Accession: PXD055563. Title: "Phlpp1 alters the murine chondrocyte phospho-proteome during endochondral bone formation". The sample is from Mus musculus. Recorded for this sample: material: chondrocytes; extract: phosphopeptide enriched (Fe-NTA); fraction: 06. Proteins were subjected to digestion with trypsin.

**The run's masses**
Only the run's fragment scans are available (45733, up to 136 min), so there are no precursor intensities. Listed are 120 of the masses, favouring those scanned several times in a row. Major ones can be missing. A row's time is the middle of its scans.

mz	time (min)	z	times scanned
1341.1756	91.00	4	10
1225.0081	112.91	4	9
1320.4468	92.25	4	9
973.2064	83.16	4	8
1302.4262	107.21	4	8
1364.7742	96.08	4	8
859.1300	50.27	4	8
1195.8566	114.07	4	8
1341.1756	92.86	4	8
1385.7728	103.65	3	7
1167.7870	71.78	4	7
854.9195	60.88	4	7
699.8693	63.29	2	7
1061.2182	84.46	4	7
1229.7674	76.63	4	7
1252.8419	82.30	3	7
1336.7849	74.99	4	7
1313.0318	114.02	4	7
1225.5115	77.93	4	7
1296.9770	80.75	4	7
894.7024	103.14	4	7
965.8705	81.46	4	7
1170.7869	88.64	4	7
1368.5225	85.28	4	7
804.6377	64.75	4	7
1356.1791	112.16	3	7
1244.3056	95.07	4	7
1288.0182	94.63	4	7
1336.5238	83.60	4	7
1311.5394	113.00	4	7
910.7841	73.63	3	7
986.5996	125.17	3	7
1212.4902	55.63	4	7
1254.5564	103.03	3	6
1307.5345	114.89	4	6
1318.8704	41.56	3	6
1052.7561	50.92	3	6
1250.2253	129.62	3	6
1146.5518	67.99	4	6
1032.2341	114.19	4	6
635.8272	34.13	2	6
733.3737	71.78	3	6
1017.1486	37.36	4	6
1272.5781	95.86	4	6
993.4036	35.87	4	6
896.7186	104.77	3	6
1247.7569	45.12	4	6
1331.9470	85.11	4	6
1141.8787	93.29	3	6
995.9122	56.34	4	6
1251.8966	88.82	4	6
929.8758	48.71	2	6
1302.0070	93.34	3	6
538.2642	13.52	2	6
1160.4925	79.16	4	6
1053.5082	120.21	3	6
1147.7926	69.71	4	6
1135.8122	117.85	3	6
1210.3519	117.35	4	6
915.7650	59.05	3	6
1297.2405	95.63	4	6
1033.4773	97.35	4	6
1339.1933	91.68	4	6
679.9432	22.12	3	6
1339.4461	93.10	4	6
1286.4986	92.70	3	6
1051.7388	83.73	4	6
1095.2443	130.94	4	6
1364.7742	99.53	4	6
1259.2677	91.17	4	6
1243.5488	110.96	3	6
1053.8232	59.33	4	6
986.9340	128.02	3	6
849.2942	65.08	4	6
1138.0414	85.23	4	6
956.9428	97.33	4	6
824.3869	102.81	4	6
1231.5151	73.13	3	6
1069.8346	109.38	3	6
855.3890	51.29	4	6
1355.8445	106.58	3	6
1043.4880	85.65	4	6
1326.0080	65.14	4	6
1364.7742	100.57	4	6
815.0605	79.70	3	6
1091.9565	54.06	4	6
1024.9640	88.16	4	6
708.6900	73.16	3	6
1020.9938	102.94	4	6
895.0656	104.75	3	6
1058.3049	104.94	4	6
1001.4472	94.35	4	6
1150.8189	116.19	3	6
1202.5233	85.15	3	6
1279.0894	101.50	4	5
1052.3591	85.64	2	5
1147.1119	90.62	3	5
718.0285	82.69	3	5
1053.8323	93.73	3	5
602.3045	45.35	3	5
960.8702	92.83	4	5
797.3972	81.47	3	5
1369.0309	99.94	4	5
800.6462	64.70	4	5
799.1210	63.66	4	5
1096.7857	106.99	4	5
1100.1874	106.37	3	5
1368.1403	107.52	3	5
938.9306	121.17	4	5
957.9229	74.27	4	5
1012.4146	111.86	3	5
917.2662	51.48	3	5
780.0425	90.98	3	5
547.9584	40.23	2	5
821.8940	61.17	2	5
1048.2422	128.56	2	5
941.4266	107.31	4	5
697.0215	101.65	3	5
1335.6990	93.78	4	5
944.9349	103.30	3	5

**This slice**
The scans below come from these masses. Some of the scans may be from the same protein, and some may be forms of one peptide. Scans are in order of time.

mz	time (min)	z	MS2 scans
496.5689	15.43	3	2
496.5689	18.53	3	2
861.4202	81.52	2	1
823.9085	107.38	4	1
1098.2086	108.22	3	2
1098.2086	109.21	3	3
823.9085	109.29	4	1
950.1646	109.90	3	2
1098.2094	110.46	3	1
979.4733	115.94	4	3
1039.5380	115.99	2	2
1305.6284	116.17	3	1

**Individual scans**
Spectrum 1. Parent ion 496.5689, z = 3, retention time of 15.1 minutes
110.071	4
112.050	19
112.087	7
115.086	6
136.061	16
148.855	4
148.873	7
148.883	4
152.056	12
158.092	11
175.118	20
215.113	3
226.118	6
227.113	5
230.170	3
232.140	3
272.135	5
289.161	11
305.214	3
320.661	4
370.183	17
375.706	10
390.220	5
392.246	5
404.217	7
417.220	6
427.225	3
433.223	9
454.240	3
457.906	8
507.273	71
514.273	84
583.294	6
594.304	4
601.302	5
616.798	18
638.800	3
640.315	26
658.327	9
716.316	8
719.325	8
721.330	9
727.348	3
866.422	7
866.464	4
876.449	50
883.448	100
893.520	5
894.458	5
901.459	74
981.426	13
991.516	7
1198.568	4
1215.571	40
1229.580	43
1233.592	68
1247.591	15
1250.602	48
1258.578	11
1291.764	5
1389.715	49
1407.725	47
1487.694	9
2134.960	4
Leading candidate: [TMTpro]-SDSRGS[Phospho]PQGGR
Match confidence: very strong, 99%
Protein: F-actin-uncapping protein LRRC16A (Carmil1, Q6EDY6)
Marked peaks:
110.071	4	?
112.050	19	?
112.087	7	immonium R-NH3
115.086	6	?
136.061	16	?
148.855	4	?
148.873	7	?
148.883	4	?
152.056	12	?
158.092	11	y1-NH3
175.118	20	y1
215.113	3	y2-NH3
226.118	6	internal-PQ
227.113	5	?
230.170	3	?
232.140	3	y2
272.135	5	y3-NH3
289.161	11	y3
305.214	3	cleaved tag
320.661	4	y7-H3PO4(2+)
370.183	17	?
375.706	10	b4(2+)
390.220	5	?
392.246	5	b1
404.217	7	b5(2+)
417.220	6	y4
427.225	3	?
433.223	9	?
454.240	3	?
457.906	8	?
507.273	71	b2
514.273	84	y5
583.294	6	y6-H3PO4
594.304	4	b3
601.302	5	?
616.798	18	?
638.800	3	?
640.315	26	y7-H3PO4
658.327	9	?
716.316	8	?
719.325	8	?
721.330	9	?
727.348	3	?
866.422	7	?
866.464	4	?
876.449	50	b6-H3PO4
883.448	100	y9-H3PO4
893.520	5	?
894.458	5	?
901.459	74	?
981.426	13	y9
991.516	7	?
1198.568	4	?
1215.571	40	?
1229.580	43	?
1233.592	68	?
1247.591	15	?
1250.602	48	?
1258.578	11	?
1291.764	5	?
1389.715	49	?
1407.725	47	?
1487.694	9	prec
2134.960	4	?

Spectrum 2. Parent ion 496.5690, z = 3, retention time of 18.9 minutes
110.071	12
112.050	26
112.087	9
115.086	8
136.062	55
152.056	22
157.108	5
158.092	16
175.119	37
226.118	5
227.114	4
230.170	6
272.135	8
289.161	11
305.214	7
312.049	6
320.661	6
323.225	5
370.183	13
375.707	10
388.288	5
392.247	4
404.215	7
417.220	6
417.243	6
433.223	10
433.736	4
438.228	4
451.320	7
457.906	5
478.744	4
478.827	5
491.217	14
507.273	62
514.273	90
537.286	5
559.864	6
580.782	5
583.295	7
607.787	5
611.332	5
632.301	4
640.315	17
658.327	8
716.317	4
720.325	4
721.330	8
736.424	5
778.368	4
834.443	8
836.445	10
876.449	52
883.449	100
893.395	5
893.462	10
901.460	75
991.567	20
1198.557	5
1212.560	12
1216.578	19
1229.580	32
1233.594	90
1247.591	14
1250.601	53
The same precursor as scan 1, but 4 min later. The peaks in common include that scan's b1, b2, b4(2+), b5(2+), y1, y3, y4 and y5.
Leading candidate: [TMTpro]-SDSRGS[Phospho]PQGGR
Match confidence: very strong, 99%
Protein: F-actin-uncapping protein LRRC16A (Carmil1, Q6EDY6)
Marked peaks:
110.071	12	?
112.050	26	?
112.087	9	immonium R-NH3
115.086	8	?
136.062	55	?
152.056	22	?
157.108	5	y1-H2O
158.092	16	y1-NH3
175.119	37	y1
226.118	5	internal-PQ
227.114	4	?
230.170	6	?
272.135	8	y3-NH3
289.161	11	y3
305.214	7	cleaved tag
312.049	6	?
320.661	6	y7-H3PO4(2+)
323.225	5	?
370.183	13	?
375.707	10	b4(2+)
388.288	5	?
392.247	4	b1
404.215	7	b5(2+)
417.220	6	y4
417.243	6	?
433.223	10	?
433.736	4	?
438.228	4	?
451.320	7	?
457.906	5	?
478.744	4	?
478.827	5	?
491.217	14	y9(2+)
507.273	62	b2
514.273	90	y5
537.286	5	?
559.864	6	?
580.782	5	?
583.295	7	y6-H3PO4
607.787	5	?
611.332	5	?
632.301	4	?
640.315	17	y7-H3PO4
658.327	8	?
716.317	4	?
720.325	4	?
721.330	8	?
736.424	5	?
778.368	4	?
834.443	8	?
836.445	10	?
876.449	52	b6-H3PO4
883.449	100	y9-H3PO4
893.395	5	?
893.462	10	?
901.460	75	?
991.567	20	?
1198.557	5	?
1212.560	12	?
1216.578	19	?
1229.580	32	?
1233.594	90	?
1247.591	14	?
1250.601	53	?

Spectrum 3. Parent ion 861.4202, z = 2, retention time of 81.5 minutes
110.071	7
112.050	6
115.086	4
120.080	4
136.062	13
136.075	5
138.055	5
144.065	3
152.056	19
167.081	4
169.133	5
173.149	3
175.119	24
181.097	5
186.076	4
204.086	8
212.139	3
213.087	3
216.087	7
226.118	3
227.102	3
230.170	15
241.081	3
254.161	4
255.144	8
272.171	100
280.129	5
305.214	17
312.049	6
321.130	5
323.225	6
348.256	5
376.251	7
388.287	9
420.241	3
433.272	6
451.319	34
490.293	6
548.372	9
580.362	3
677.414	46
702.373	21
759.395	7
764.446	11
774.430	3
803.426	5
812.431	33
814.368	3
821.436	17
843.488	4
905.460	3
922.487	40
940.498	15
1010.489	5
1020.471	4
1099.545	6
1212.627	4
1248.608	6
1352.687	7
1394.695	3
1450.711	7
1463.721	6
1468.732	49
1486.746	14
Leading candidate: [TMTpro]-AGGPDGPWGIGT[Phospho]PR
Match confidence: very strong, 99%
Protein: Rho guanine nucleotide exchange factor 40 (Arhgef40, Q3UPH7)
Marked peaks:
110.071	7	?
112.050	6	?
115.086	4	?
120.080	4	?
136.062	13	?
136.075	5	?
138.055	5	?
144.065	3	?
152.056	19	?
167.081	4	?
169.133	5	?
173.149	3	?
175.119	24	y1
181.097	5	?
186.076	4	?
204.086	8	?
212.139	3	?
213.087	3	internal-PD
216.087	7	?
226.118	3	?
227.102	3	?
230.170	15	?
241.081	3	?
254.161	4	y2-H2O
255.144	8	y2-NH3
272.171	100	y2
280.129	5	?
305.214	17	cleaved tag
312.049	6	?
321.130	5	?
323.225	6	?
348.256	5	a1
376.251	7	b1
388.287	9	?
420.241	3	?
433.272	6	b2
451.319	34	?
490.293	6	b3
548.372	9	?
580.362	3	?
677.414	46	?
702.373	21	b5
759.395	7	b6
764.446	11	?
774.430	3	?
803.426	5	?
812.431	33	prec-H3PO4(2+)
814.368	3	?
821.436	17	?
843.488	4	?
905.460	3	?
922.487	40	y9-H3PO4
940.498	15	?
1010.489	5	?
1020.471	4	y9
1099.545	6	b9
1212.627	4	b10
1248.608	6	y13-H3PO4
1352.687	7	b12-H3PO4
1394.695	3	?
1450.711	7	?
1463.721	6	?
1468.732	49	?
1486.746	14	?

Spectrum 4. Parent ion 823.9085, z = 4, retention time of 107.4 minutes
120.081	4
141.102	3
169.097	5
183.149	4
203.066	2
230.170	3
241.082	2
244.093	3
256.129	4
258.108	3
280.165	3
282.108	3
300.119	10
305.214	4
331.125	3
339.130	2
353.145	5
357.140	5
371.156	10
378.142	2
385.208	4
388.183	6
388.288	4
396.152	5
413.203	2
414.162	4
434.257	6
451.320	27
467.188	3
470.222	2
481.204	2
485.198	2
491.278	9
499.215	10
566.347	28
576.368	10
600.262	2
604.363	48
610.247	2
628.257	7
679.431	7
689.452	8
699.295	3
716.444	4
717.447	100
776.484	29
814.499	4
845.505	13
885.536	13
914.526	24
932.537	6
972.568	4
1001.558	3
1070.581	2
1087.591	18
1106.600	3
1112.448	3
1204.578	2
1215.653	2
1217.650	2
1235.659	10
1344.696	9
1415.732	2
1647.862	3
Leading candidate: [TMTpro]-EGLLPASDQEAGGPSDIFSSSS[Phospho]PLDK[TMTpro]
Match confidence: strong, 95%
Protein: WASH complex subunit 2 (Washc2, Q6PGL7)
Marked peaks:
120.081	4	immonium F
141.102	3	internal-PA-CO
169.097	5	internal-PA
183.149	4	?
203.066	2	internal-SD
230.170	3	?
241.082	2	?
244.093	3	internal-DQ
256.129	4	internal-PAS
258.108	3	internal-QE
280.165	3	?
282.108	3	internal-PSD-H2O
300.119	10	internal-PSD
305.214	4	cleaved tag
331.125	3	internal-SDQ
339.130	2	?
353.145	5	?
357.140	5	internal-GPSD
371.156	10	internal-PASD
378.142	2	internal-S[Phospho]PL
385.208	4	?
388.183	6	?
388.288	4	?
396.152	5	?
413.203	2	internal-PSDI
414.162	4	?
434.257	6	b1
451.320	27	y1
467.188	3	?
470.222	2	?
481.204	2	?
485.198	2	?
491.278	9	b2
499.215	10	internal-PASDQ
566.347	28	y2
576.368	10	a3
600.262	2	?
604.363	48	b3
610.247	2	?
628.257	7	internal-PASDQE
679.431	7	y3
689.452	8	a4
699.295	3	?
716.444	4	?
717.447	100	b4
776.484	29	y4
814.499	4	b5
845.505	13	y5-H3PO4
885.536	13	b6
914.526	24	?
932.537	6	y6-H3PO4
972.568	4	b7
1001.558	3	?
1070.581	2	?
1087.591	18	b8
1106.600	3	y8-H3PO4
1112.448	3	?
1204.578	2	y8
1215.653	2	b9
1217.650	2	?
1235.659	10	?
1344.696	9	b10
1415.732	2	b11
1647.862	3	?

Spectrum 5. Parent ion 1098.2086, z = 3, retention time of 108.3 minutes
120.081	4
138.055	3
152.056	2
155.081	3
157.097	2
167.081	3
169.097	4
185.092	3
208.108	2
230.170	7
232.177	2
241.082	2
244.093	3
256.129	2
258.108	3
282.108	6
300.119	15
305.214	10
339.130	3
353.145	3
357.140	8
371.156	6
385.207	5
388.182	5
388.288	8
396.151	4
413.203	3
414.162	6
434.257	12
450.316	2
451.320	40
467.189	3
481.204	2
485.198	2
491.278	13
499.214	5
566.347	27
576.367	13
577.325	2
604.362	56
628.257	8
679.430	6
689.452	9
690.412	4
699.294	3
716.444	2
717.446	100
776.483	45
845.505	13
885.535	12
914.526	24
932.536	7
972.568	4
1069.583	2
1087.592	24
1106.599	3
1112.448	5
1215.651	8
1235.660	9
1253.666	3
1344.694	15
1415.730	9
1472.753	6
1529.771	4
The same neutral mass as scan 4, at another charge. Shared peaks include that scan's b8, b9, b10, b11, y1, y2, y3 and y4.
Leading candidate: [TMTpro]-EGLLPASDQEAGGPSDIFSSSS[Phospho]PLDK[TMTpro]
Match confidence: strong, 95%
Protein: WASH complex subunit 2 (Washc2, Q6PGL7)
Marked peaks:
120.081	4	immonium F
138.055	3	?
152.056	2	?
155.081	3	internal-GP
157.097	2	internal-PS-CO
167.081	3	internal-PS-H2O
169.097	4	internal-PA
185.092	3	internal-PS
208.108	2	?
230.170	7	?
232.177	2	?
241.082	2	?
244.093	3	internal-DQ
256.129	2	internal-PAS
258.108	3	internal-QE
282.108	6	internal-PSD-H2O
300.119	15	internal-PSD
305.214	10	cleaved tag
339.130	3	?
353.145	3	?
357.140	8	internal-GPSD
371.156	6	internal-PASD
385.207	5	?
388.182	5	?
388.288	8	?
396.151	4	?
413.203	3	internal-PSDI
414.162	6	?
434.257	12	b1
450.316	2	?
451.320	40	y1
467.189	3	?
481.204	2	?
485.198	2	?
491.278	13	b2
499.214	5	internal-PASDQ
566.347	27	y2
576.367	13	a3
577.325	2	?
604.362	56	b3
628.257	8	internal-PASDQE
679.430	6	y3
689.452	9	a4
690.412	4	?
699.294	3	?
716.444	2	?
717.446	100	b4
776.483	45	y4
845.505	13	y5-H3PO4
885.535	12	b6
914.526	24	?
932.536	7	y6-H3PO4
972.568	4	b7
1069.583	2	b8-H2O
1087.592	24	b8
1106.599	3	y8-H3PO4
1112.448	5	?
1215.651	8	b9
1235.660	9	?
1253.666	3	y9-H3PO4
1344.694	15	b10
1415.730	9	b11
1472.753	6	b12
1529.771	4	b13

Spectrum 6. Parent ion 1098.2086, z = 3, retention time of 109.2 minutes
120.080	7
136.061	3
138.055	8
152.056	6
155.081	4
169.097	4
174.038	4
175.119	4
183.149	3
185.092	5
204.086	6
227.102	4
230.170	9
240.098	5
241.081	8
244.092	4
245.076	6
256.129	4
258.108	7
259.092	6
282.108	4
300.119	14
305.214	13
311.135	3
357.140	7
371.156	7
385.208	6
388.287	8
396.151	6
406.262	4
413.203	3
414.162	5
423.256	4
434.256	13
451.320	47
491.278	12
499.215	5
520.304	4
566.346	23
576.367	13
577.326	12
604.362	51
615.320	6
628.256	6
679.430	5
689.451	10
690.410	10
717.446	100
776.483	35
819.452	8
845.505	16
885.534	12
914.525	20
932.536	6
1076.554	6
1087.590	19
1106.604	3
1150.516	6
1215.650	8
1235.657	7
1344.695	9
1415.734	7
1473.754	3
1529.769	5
The same precursor as scan 5. Shared peaks include scan 5's b9, b10, b11, b13, y1, y2, y3 and y4.
Leading candidate: [TMTpro]-EGLLPASDQEAGGPSDIFSSSS[Phospho]PLDK[TMTpro]
Match confidence: very strong, 98%
Protein: WASH complex subunit 2 (Washc2, Q6PGL7)
Marked peaks:
120.080	7	immonium F
136.061	3	?
138.055	8	?
152.056	6	?
155.081	4	internal-GP
169.097	4	internal-PA
174.038	4	?
175.119	4	?
183.149	3	?
185.092	5	internal-PS
204.086	6	?
227.102	4	?
230.170	9	?
240.098	5	internal-QE-H2O
241.081	8	?
244.092	4	internal-DQ
245.076	6	?
256.129	4	internal-PAS
258.108	7	internal-QE
259.092	6	?
282.108	4	internal-PSD-H2O
300.119	14	internal-PSD
305.214	13	cleaved tag
311.135	3	?
357.140	7	internal-GPSD
371.156	7	internal-PASD
385.208	6	?
388.287	8	?
396.151	6	?
406.262	4	a1
413.203	3	internal-PSDI
414.162	5	?
423.256	4	y5-H3PO4(2+)
434.256	13	b1
451.320	47	y1
491.278	12	b2
499.215	5	internal-PASDQ
520.304	4	?
566.346	23	y2
576.367	13	a3
577.326	12	?
604.362	51	b3
615.320	6	?
628.256	6	internal-PASDQE
679.430	5	y3
689.451	10	a4
690.410	10	?
717.446	100	b4
776.483	35	y4
819.452	8	?
845.505	16	y5-H3PO4
885.534	12	b6
914.525	20	?
932.536	6	y6-H3PO4
1076.554	6	?
1087.590	19	b8
1106.604	3	y8-H3PO4
1150.516	6	?
1215.650	8	b9
1235.657	7	?
1344.695	9	b10
1415.734	7	b11
1473.754	3	?
1529.769	5	b13

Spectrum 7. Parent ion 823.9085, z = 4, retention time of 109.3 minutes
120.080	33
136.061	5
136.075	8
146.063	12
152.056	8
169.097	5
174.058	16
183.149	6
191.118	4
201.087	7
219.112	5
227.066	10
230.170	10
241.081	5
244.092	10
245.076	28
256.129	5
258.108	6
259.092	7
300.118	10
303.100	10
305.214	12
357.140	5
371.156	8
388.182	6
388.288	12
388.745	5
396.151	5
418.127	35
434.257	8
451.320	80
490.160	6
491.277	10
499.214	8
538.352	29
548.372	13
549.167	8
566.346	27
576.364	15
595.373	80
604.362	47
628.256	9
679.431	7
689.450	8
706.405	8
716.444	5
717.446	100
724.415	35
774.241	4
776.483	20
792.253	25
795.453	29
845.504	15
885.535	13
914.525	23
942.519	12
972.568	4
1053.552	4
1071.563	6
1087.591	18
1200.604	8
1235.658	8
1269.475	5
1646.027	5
Same precursor as scan 4, but 2 min later. The peaks in common include scan 4's b4, b6, b7, b8, y1, y2, y3 and y4.
Leading candidate: [TMTpro]-EGLLPASDQEAGGPSDIFSSSS[Phospho]PLDK[TMTpro]
Match confidence: moderate, 80%
Protein: WASH complex subunit 2 (Washc2, Q6PGL7), if the peptide is right
Marked peaks:
120.080	33	immonium F
136.061	5	?
136.075	8	?
146.063	12	?
152.056	8	?
169.097	5	internal-PA
174.058	16	?
183.149	6	?
191.118	4	?
201.087	7	internal-EA
219.112	5	?
227.066	10	?
230.170	10	?
241.081	5	?
244.092	10	internal-DQ
245.076	28	?
256.129	5	internal-PAS
258.108	6	internal-QE
259.092	7	?
300.118	10	internal-PSD
303.100	10	?
305.214	12	cleaved tag
357.140	5	internal-GPSD
371.156	8	internal-PASD
388.182	6	?
388.288	12	?
388.745	5	y4(2+)
396.151	5	?
418.127	35	?
434.257	8	b1
451.320	80	y1
490.160	6	?
491.277	10	b2
499.214	8	internal-PASDQ
538.352	29	?
548.372	13	?
549.167	8	?
566.346	27	y2
576.364	15	a3
595.373	80	?
604.362	47	b3
628.256	9	internal-PASDQE
679.431	7	y3
689.450	8	a4
706.405	8	?
716.444	5	?
717.446	100	b4
724.415	35	?
774.241	4	?
776.483	20	y4
792.253	25	?
795.453	29	?
845.504	15	y5-H3PO4
885.535	13	b6
914.525	23	?
942.519	12	?
972.568	4	b7
1053.552	4	?
1071.563	6	?
1087.591	18	b8
1200.604	8	?
1235.658	8	?
1269.475	5	?
1646.027	5	?

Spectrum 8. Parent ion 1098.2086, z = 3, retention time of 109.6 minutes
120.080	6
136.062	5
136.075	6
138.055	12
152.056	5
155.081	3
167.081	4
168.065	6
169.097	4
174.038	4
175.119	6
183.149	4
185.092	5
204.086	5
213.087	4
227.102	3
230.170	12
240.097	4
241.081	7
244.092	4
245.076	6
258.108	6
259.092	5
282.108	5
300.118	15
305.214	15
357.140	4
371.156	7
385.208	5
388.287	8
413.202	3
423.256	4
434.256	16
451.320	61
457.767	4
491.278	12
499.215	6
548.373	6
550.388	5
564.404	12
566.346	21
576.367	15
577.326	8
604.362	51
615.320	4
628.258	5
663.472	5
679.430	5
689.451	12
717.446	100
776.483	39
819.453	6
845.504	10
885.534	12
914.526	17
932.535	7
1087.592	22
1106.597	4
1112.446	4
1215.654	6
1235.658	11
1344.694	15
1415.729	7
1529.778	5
The same precursor as scan 5. Recurring here: that scan's b9, b10, b11, b13, y1, y2, y3 and y4.
Leading candidate: [TMTpro]-EGLLPASDQEAGGPSDIFSSSS[Phospho]PLDK[TMTpro]
Match confidence: very strong, 98%
Protein: WASH complex subunit 2 (Washc2, Q6PGL7)
Marked peaks:
120.080	6	immonium F
136.062	5	?
136.075	6	?
138.055	12	?
152.056	5	?
155.081	3	internal-GP
167.081	4	internal-PS-H2O
168.065	6	?
169.097	4	internal-PA
174.038	4	?
175.119	6	?
183.149	4	?
185.092	5	internal-PS
204.086	5	?
213.087	4	?
227.102	3	?
230.170	12	?
240.097	4	internal-QE-H2O
241.081	7	?
244.092	4	internal-DQ
245.076	6	?
258.108	6	internal-QE
259.092	5	?
282.108	5	internal-PSD-H2O
300.118	15	internal-PSD
305.214	15	cleaved tag
357.140	4	internal-GPSD
371.156	7	internal-PASD
385.208	5	?
388.287	8	?
413.202	3	internal-PSDI
423.256	4	y5-H3PO4(2+)
434.256	16	b1
451.320	61	y1
457.767	4	?
491.278	12	b2
499.215	6	internal-PASDQ
548.373	6	?
550.388	5	?
564.404	12	?
566.346	21	y2
576.367	15	a3
577.326	8	?
604.362	51	b3
615.320	4	?
628.258	5	internal-PASDQE
663.472	5	?
679.430	5	y3
689.451	12	a4
717.446	100	b4
776.483	39	y4
819.453	6	?
845.504	10	y5-H3PO4
885.534	12	b6
914.526	17	?
932.535	7	y6-H3PO4
1087.592	22	b8
1106.597	4	y8-H3PO4
1112.446	4	?
1215.654	6	b9
1235.658	11	?
1344.694	15	b10
1415.729	7	b11
1529.778	5	b13

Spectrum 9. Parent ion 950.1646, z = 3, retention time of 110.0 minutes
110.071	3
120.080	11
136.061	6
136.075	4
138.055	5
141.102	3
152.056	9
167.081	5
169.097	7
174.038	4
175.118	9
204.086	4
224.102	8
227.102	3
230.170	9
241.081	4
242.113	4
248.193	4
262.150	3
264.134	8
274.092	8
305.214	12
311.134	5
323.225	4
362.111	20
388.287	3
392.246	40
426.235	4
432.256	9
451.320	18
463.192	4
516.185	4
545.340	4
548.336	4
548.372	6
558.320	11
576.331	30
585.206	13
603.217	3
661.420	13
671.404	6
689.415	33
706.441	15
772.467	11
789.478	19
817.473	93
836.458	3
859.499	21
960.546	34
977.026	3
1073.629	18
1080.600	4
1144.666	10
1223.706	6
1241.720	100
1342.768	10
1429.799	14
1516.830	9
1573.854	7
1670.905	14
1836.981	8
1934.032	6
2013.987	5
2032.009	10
Leading candidate: [TMTpro]-SPSLQPPS[Phospho]PGSSTPALTSGGILGLSR
Match confidence: very strong, 99%
Protein: Rho guanine nucleotide exchange factor 40 (Arhgef40, Q3UPH7)
Marked peaks:
110.071	3	?
120.080	11	?
136.061	6	?
136.075	4	?
138.055	5	?
141.102	3	internal-PA-CO
152.056	9	?
167.081	5	?
169.097	7	internal-PA
174.038	4	?
175.118	9	y1
204.086	4	?
224.102	8	internal-PGS-H2O
227.102	3	?
230.170	9	?
241.081	4	?
242.113	4	internal-PGS
248.193	4	?
262.150	3	y2
264.134	8	?
274.092	8	?
305.214	12	cleaved tag
311.134	5	?
323.225	4	?
362.111	20	internal-PPS[Phospho]
388.287	3	?
392.246	40	b1
426.235	4	internal-PSLQ
432.256	9	y4
451.320	18	?
463.192	4	?
516.185	4	internal-PPS[Phospho]PG
545.340	4	y5
548.336	4	a3
548.372	6	?
558.320	11	b3-H2O
576.331	30	b3
585.206	13	?
603.217	3	internal-PPS[Phospho]PGS
661.420	13	a4
671.404	6	b4-H2O
689.415	33	b4
706.441	15	?
772.467	11	y8
789.478	19	a5
817.473	93	b5
836.458	3	?
859.499	21	y9
960.546	34	y10
977.026	3	?
1073.629	18	y11
1080.600	4	b8-H3PO4
1144.666	10	y12
1223.706	6	y13-H2O
1241.720	100	y13
1342.768	10	y14
1429.799	14	y15
1516.830	9	y16
1573.854	7	y17
1670.905	14	y18
1836.981	8	y20-H3PO4
1934.032	6	y21-H3PO4
2013.987	5	y21-H2O
2032.009	10	y21

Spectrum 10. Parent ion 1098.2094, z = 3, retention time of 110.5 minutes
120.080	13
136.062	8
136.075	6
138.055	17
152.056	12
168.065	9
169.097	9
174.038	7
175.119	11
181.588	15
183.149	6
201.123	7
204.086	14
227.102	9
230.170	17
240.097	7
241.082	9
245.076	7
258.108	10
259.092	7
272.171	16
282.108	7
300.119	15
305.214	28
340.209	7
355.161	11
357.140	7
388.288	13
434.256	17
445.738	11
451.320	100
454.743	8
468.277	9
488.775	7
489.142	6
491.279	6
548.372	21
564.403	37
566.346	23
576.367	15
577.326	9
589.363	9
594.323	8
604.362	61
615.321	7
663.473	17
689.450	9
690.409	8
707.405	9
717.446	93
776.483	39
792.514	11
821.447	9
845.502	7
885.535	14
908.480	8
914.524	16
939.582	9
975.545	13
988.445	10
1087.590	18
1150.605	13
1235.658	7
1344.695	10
Same neutral mass as scan 4, at another charge, but 3 min later. Recurring here: scan 4's b3, b4, b6, b8, b10, y1, y2 and y4.
Leading candidate: [TMTpro]-EGLLPASDQEAGGPSDIFSSSS[Phospho]PLDK[TMTpro]
Match confidence: moderate, 70%
Alternatives: [TMTpro]-EGLLPASDQEAGGPSDIFSS[Phospho]SSPLDK[TMTpro] [very weak, 5%]; [TMTpro]-EGLLPASDQEAGGPSDIFS[Phospho]SSSPLDK[TMTpro] [very weak, 5%]
Protein: WASH complex subunit 2 (Washc2, Q6PGL7)
Marked peaks (best match):
120.080	13	immonium F
136.062	8	?
136.075	6	?
138.055	17	?
152.056	12	?
168.065	9	?
169.097	9	internal-PA
174.038	7	?
175.119	11	?
181.588	15	?
183.149	6	?
201.123	7	?
204.086	14	?
227.102	9	?
230.170	17	?
240.097	7	internal-QE-H2O
241.082	9	?
245.076	7	?
258.108	10	internal-QE
259.092	7	?
272.171	16	?
282.108	7	internal-PSD-H2O
300.119	15	internal-PSD
305.214	28	cleaved tag
340.209	7	?
355.161	11	?
357.140	7	internal-GPSD
388.288	13	?
434.256	17	b1
445.738	11	?
451.320	100	y1
454.743	8	?
468.277	9	?
488.775	7	?
489.142	6	?
491.279	6	b2
548.372	21	?
564.403	37	?
566.346	23	y2
576.367	15	a3
577.326	9	?
589.363	9	?
594.323	8	?
604.362	61	b3
615.321	7	?
663.473	17	?
689.450	9	a4
690.409	8	?
707.405	9	?
717.446	93	b4
776.483	39	y4
792.514	11	?
821.447	9	?
845.502	7	y5-H3PO4
885.535	14	b6
908.480	8	?
914.524	16	?
939.582	9	?
975.545	13	?
988.445	10	?
1087.590	18	b8
1150.605	13	?
1235.658	7	?
1344.695	10	b10

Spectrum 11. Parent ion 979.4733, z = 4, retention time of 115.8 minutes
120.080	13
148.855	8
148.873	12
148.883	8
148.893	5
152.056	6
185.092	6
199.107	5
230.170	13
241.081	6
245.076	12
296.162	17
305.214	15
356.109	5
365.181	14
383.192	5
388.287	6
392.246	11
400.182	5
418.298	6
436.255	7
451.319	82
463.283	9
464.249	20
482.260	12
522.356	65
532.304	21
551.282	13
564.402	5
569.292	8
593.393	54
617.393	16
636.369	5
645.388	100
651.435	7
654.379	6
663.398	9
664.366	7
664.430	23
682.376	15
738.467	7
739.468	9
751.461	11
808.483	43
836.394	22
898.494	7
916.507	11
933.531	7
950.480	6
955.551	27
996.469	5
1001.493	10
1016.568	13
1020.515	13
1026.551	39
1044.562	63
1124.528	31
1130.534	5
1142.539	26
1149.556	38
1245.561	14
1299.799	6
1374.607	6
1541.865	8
Leading candidate: [TMTpro]-SAS[Phospho]LPSSQPPTSVSLFGDEDEEDSLFGSAAAK[TMTpro]
Match confidence: weak, 50%
Alternatives: [TMTpro]-SASLPS[Phospho]SQPPTSVSLFGDEDEEDSLFGSAAAK[TMTpro] [very weak, 30%]; [TMTpro]-SASLPSS[Phospho]QPPTSVSLFGDEDEEDSLFGSAAAK[TMTpro] [very weak, 5%]
Protein: WASH complex subunit 2 (Washc2, Q6PGL7)
Marked peaks (best match):
120.080	13	immonium F
148.855	8	?
148.873	12	?
148.883	8	?
148.893	5	?
152.056	6	?
185.092	6	internal-PS
199.107	5	internal-PT
230.170	13	?
241.081	6	?
245.076	12	internal-DE
296.162	17	internal-PPT
305.214	15	cleaved tag
356.109	5	?
365.181	14	?
383.192	5	internal-PPTS
388.287	6	?
392.246	11	b1
400.182	5	internal-PSSQ
418.298	6	?
436.255	7	?
451.319	82	y1
463.283	9	b2
464.249	20	?
482.260	12	internal-PPTSV
522.356	65	y2
532.304	21	b3-H3PO4
551.282	13	?
564.402	5	?
569.292	8	internal-PPTSVS
593.393	54	y3
617.393	16	?
636.369	5	?
645.388	100	b4-H3PO4
651.435	7	?
654.379	6	?
663.398	9	?
664.366	7	?
664.430	23	y4
682.376	15	?
738.467	7	?
739.468	9	?
751.461	11	y5
808.483	43	y6
836.394	22	?
898.494	7	?
916.507	11	b7-H3PO4
933.531	7	?
950.480	6	?
955.551	27	y7
996.469	5	b7-H2O
1001.493	10	?
1016.568	13	?
1020.515	13	?
1026.551	39	?
1044.562	63	b8-H3PO4
1124.528	31	b8-H2O
1130.534	5	?
1142.539	26	b8
1149.556	38	?
1245.561	14	?
1299.799	6	?
1374.607	6	?
1541.865	8	?

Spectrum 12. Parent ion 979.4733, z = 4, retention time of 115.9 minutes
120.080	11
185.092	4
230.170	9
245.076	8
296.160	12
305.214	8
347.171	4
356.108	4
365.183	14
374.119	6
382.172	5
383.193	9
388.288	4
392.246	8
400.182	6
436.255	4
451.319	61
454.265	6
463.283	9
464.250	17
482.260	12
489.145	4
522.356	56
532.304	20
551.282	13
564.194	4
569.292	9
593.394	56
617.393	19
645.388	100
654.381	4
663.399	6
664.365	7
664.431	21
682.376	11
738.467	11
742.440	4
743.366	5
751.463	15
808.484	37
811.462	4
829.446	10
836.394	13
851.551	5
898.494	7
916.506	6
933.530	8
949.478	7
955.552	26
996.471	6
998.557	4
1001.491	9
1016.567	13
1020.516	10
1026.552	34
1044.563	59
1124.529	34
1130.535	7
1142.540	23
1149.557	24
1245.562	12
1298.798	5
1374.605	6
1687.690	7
Leading candidate: [TMTpro]-SAS[Phospho]LPSSQPPTSVSLFGDEDEEDSLFGSAAAK[TMTpro]
Match confidence: strong, 85%
Protein: WASH complex subunit 2 (Washc2, Q6PGL7)
Marked peaks:
120.080	11	immonium F
185.092	4	internal-PS
230.170	9	?
245.076	8	internal-DE
296.160	12	internal-PPT
305.214	8	cleaved tag
347.171	4	?
356.108	4	internal-EDE-H2O
365.183	14	?
374.119	6	internal-EDE
382.172	5	?
383.193	9	internal-PPTS
388.288	4	?
392.246	8	b1
400.182	6	internal-PSSQ
436.255	4	?
451.319	61	y1
454.265	6	?
463.283	9	b2
464.250	17	?
482.260	12	internal-PPTSV
489.145	4	internal-DEDE
522.356	56	y2
532.304	20	b3-H3PO4
551.282	13	?
564.194	4	?
569.292	9	internal-PPTSVS
593.394	56	y3
617.393	19	?
645.388	100	b4-H3PO4
654.381	4	?
663.399	6	?
664.365	7	?
664.431	21	y4
682.376	11	?
738.467	11	?
742.440	4	b5-H3PO4
743.366	5	b4
751.463	15	y5
808.484	37	y6
811.462	4	?
829.446	10	?
836.394	13	?
851.551	5	?
898.494	7	?
916.506	6	b7-H3PO4
933.530	8	?
949.478	7	?
955.552	26	y7
996.471	6	b7-H2O
998.557	4	?
1001.491	9	?
1016.567	13	?
1020.516	10	?
1026.552	34	?
1044.563	59	b8-H3PO4
1124.529	34	b8-H2O
1130.535	7	?
1142.540	23	b8
1149.557	24	?
1245.562	12	?
1298.798	5	?
1374.605	6	?
1687.690	7	?

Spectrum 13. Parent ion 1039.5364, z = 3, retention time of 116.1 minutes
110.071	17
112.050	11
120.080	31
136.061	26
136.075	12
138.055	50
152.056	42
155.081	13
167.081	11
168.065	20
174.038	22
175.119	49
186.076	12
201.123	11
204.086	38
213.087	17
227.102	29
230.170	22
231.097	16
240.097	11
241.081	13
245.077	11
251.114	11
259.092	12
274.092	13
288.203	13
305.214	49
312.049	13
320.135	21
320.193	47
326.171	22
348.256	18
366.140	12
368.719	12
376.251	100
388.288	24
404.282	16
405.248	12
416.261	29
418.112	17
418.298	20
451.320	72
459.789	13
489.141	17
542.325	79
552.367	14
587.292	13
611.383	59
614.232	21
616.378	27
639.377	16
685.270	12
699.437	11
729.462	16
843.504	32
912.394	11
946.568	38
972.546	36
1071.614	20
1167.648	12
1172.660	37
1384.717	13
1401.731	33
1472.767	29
Leading candidate: [TMTpro]-APS[Phospho]PPPLLTEQQANDTVENLSIQLR at M+1
Match confidence: very strong, 99%
Protein: Disks large homolog 5 (Dlg5, E9Q9R9)
Marked peaks:
110.071	17	?
112.050	11	?
120.080	31	?
136.061	26	?
136.075	12	?
138.055	50	?
152.056	42	?
155.081	13	?
167.081	11	?
168.065	20	?
174.038	22	?
175.119	49	y1
186.076	12	?
201.123	11	?
204.086	38	?
213.087	17	?
227.102	29	?
230.170	22	?
231.097	16	?
240.097	11	?
241.081	13	?
245.077	11	?
251.114	11	?
259.092	12	?
274.092	13	?
288.203	13	y2
305.214	49	cleaved tag
312.049	13	?
320.135	21	?
320.193	47	?
326.171	22	?
348.256	18	a1
366.140	12	?
368.719	12	?
376.251	100	b1
388.288	24	?
404.282	16	?
405.248	12	internal-PPPL
416.261	29	y3
418.112	17	?
418.298	20	?
451.320	72	?
459.789	13	?
489.141	17	?
542.325	79	b3-H3PO4
552.367	14	?
587.292	13	?
611.383	59	?
614.232	21	?
616.378	27	y5
639.377	16	b4-H3PO4
685.270	12	?
699.437	11	?
729.462	16	y6
843.504	32	y7
912.394	11	?
946.568	38	b7-H3PO4
972.546	36	y8
1071.614	20	y9
1167.648	12	?
1172.660	37	y10
1384.717	13	y12-NH3
1401.731	33	y12
1472.767	29	y13

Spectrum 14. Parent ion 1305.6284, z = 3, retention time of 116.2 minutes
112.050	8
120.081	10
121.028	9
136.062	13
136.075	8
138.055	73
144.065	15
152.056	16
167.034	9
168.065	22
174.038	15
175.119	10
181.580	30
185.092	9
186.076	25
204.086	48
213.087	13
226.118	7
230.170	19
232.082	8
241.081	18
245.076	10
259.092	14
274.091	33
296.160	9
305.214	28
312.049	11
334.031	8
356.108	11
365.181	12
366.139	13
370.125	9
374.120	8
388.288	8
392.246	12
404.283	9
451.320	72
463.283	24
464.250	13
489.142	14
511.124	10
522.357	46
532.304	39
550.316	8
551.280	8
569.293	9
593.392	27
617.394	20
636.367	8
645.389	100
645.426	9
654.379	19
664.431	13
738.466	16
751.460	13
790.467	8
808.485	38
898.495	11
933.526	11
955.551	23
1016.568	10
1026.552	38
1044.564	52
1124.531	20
Leading candidate: [TMTpro]-SAS[Phospho]LPSSQPPTSVSLFGDEDEEDSLFGSAAAK[TMTpro]
Match confidence: weak, 40%
Alternatives: [TMTpro]-SASLPS[Phospho]SQPPTSVSLFGDEDEEDSLFGSAAAK[TMTpro] [very weak, 30%]; [TMTpro]-SASLPSS[Phospho]QPPTSVSLFGDEDEEDSLFGSAAAK[TMTpro] [very weak, 15%]
Protein: WASH complex subunit 2 (Washc2, Q6PGL7)
Marked peaks (best match):
112.050	8	?
120.081	10	immonium F
121.028	9	?
136.062	13	?
136.075	8	?
138.055	73	?
144.065	15	?
152.056	16	?
167.034	9	?
168.065	22	?
174.038	15	?
175.119	10	?
181.580	30	?
185.092	9	?
186.076	25	?
204.086	48	?
213.087	13	?
226.118	7	?
230.170	19	?
232.082	8	?
241.081	18	?
245.076	10	?
259.092	14	?
274.091	33	?
296.160	9	internal-PPT
305.214	28	cleaved tag
312.049	11	?
334.031	8	?
356.108	11	internal-EDE-H2O
365.181	12	?
366.139	13	?
370.125	9	?
374.120	8	internal-EDE
388.288	8	?
392.246	12	b1
404.283	9	?
451.320	72	y1
463.283	24	b2
464.250	13	?
489.142	14	internal-DEDE
511.124	10	?
522.357	46	y2
532.304	39	b3-H3PO4
550.316	8	?
551.280	8	?
569.293	9	internal-PPTSVS
593.392	27	y3
617.394	20	?
636.367	8	?
645.389	100	b4-H3PO4
645.426	9	?
654.379	19	?
664.431	13	y4
738.466	16	?
751.460	13	y5
790.467	8	y6-H2O
808.485	38	y6
898.495	11	?
933.526	11	?
955.551	23	y7
1016.568	10	?
1026.552	38	?
1044.564	52	b8-H3PO4
1124.531	20	b8-H2O

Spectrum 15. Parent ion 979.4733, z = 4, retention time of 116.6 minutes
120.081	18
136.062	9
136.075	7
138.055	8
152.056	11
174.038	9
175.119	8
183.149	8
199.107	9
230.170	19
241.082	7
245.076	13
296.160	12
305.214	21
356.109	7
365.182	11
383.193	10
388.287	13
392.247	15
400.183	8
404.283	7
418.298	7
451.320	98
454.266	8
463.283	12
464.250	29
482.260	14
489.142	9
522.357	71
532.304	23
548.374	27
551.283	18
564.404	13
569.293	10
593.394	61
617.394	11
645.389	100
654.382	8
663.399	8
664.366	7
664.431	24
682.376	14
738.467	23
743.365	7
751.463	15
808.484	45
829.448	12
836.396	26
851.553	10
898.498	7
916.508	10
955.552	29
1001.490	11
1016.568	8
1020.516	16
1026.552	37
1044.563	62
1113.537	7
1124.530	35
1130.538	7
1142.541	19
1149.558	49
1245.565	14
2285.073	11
The same precursor as scan 12. Shared peaks include scan 12's b8, y1, y2, y3, y4, y5, y6 and y7.
Leading candidate: [TMTpro]-SAS[Phospho]LPSSQPPTSVSLFGDEDEEDSLFGSAAAK[TMTpro]
Match confidence: moderate, 80%
Alternatives: [TMTpro]-SASLPS[Phospho]SQPPTSVSLFGDEDEEDSLFGSAAAK[TMTpro] [very weak, 5%]
Protein: WASH complex subunit 2 (Washc2, Q6PGL7)
Marked peaks (best match):
120.081	18	immonium F
136.062	9	?
136.075	7	?
138.055	8	?
152.056	11	?
174.038	9	?
175.119	8	?
183.149	8	?
199.107	9	internal-PT
230.170	19	?
241.082	7	?
245.076	13	internal-DE
296.160	12	internal-PPT
305.214	21	cleaved tag
356.109	7	?
365.182	11	?
383.193	10	internal-PPTS
388.287	13	?
392.247	15	b1
400.183	8	internal-PSSQ
404.283	7	?
418.298	7	?
451.320	98	y1
454.266	8	?
463.283	12	b2
464.250	29	?
482.260	14	internal-PPTSV
489.142	9	?
522.357	71	y2
532.304	23	b3-H3PO4
548.374	27	?
551.283	18	?
564.404	13	?
569.293	10	internal-PPTSVS
593.394	61	y3
617.394	11	?
645.389	100	b4-H3PO4
654.382	8	?
663.399	8	?
664.366	7	?
664.431	24	y4
682.376	14	?
738.467	23	?
743.365	7	b4
751.463	15	y5
808.484	45	y6
829.448	12	?
836.396	26	?
851.553	10	?
898.498	7	?
916.508	10	b7-H3PO4
955.552	29	y7
1001.490	11	?
1016.568	8	?
1020.516	16	?
1026.552	37	?
1044.563	62	b8-H3PO4
1113.537	7	?
1124.530	35	b8-H2O
1130.538	7	?
1142.541	19	b8
1149.558	49	?
1245.565	14	?
2285.073	11	?

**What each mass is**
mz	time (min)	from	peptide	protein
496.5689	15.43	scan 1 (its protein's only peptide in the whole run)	[TMTpro]-SDSRGS[Phospho]PQGGR	Carmil1 (rests on one peptide)
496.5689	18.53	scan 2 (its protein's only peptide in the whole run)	[TMTpro]-SDSRGS[Phospho]PQGGR	Carmil1 (rests on one peptide)
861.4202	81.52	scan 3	[TMTpro]-AGGPDGPWGIGT[Phospho]PR	Arhgef40
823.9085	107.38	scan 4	[TMTpro]-EGLLPASDQEAGGPSDIFSSSS[Phospho]PLDK[TMTpro]	Washc2
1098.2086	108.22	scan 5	[TMTpro]-EGLLPASDQEAGGPSDIFSSSS[Phospho]PLDK[TMTpro]	Washc2
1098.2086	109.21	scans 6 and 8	[TMTpro]-EGLLPASDQEAGGPSDIFSSSS[Phospho]PLDK[TMTpro]	Washc2
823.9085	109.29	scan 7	[TMTpro]-EGLLPASDQEAGGPSDIFSSSS[Phospho]PLDK[TMTpro] (uncertain)	Washc2, if the peptide is right
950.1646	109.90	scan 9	[TMTpro]-SPSLQPPS[Phospho]PGSSTPALTSGGILGLSR	Arhgef40
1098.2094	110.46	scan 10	[TMTpro]-EGLLPASDQEAGGPSDIFSSSS[Phospho]PLDK[TMTpro] (site uncertain)	Washc2
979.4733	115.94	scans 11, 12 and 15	[TMTpro]-SAS[Phospho]LPSSQPPTSVSLFGDEDEEDSLFGSAAAK[TMTpro]	Washc2
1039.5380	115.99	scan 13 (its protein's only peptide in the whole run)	[TMTpro]-APS[Phospho]PPPLLTEQQANDTVENLSIQLR at M+1	Dlg5 (rests on one peptide)
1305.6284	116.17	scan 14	[TMTpro]-SAS[Phospho]LPSSQPPTSVSLFGDEDEEDSLFGSAAAK[TMTpro] (site uncertain)	Washc2

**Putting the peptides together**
- Scans 3 and 9: 2 peptides of Rho guanine nucleotide exchange factor 40 (Arhgef40, Q3UPH7). These scans cover residues 1061-1074 and 1478-1503 of its 1517 residues.
- Scans 4, 5, 6, 8, 10, 11, 12, 14 and 15: 2 peptides of WASH complex subunit 2 (Washc2, Q6PGL7). These scans cover residues 552-583 and 762-787 of its 1334 residues. Scan 7 may belong here too.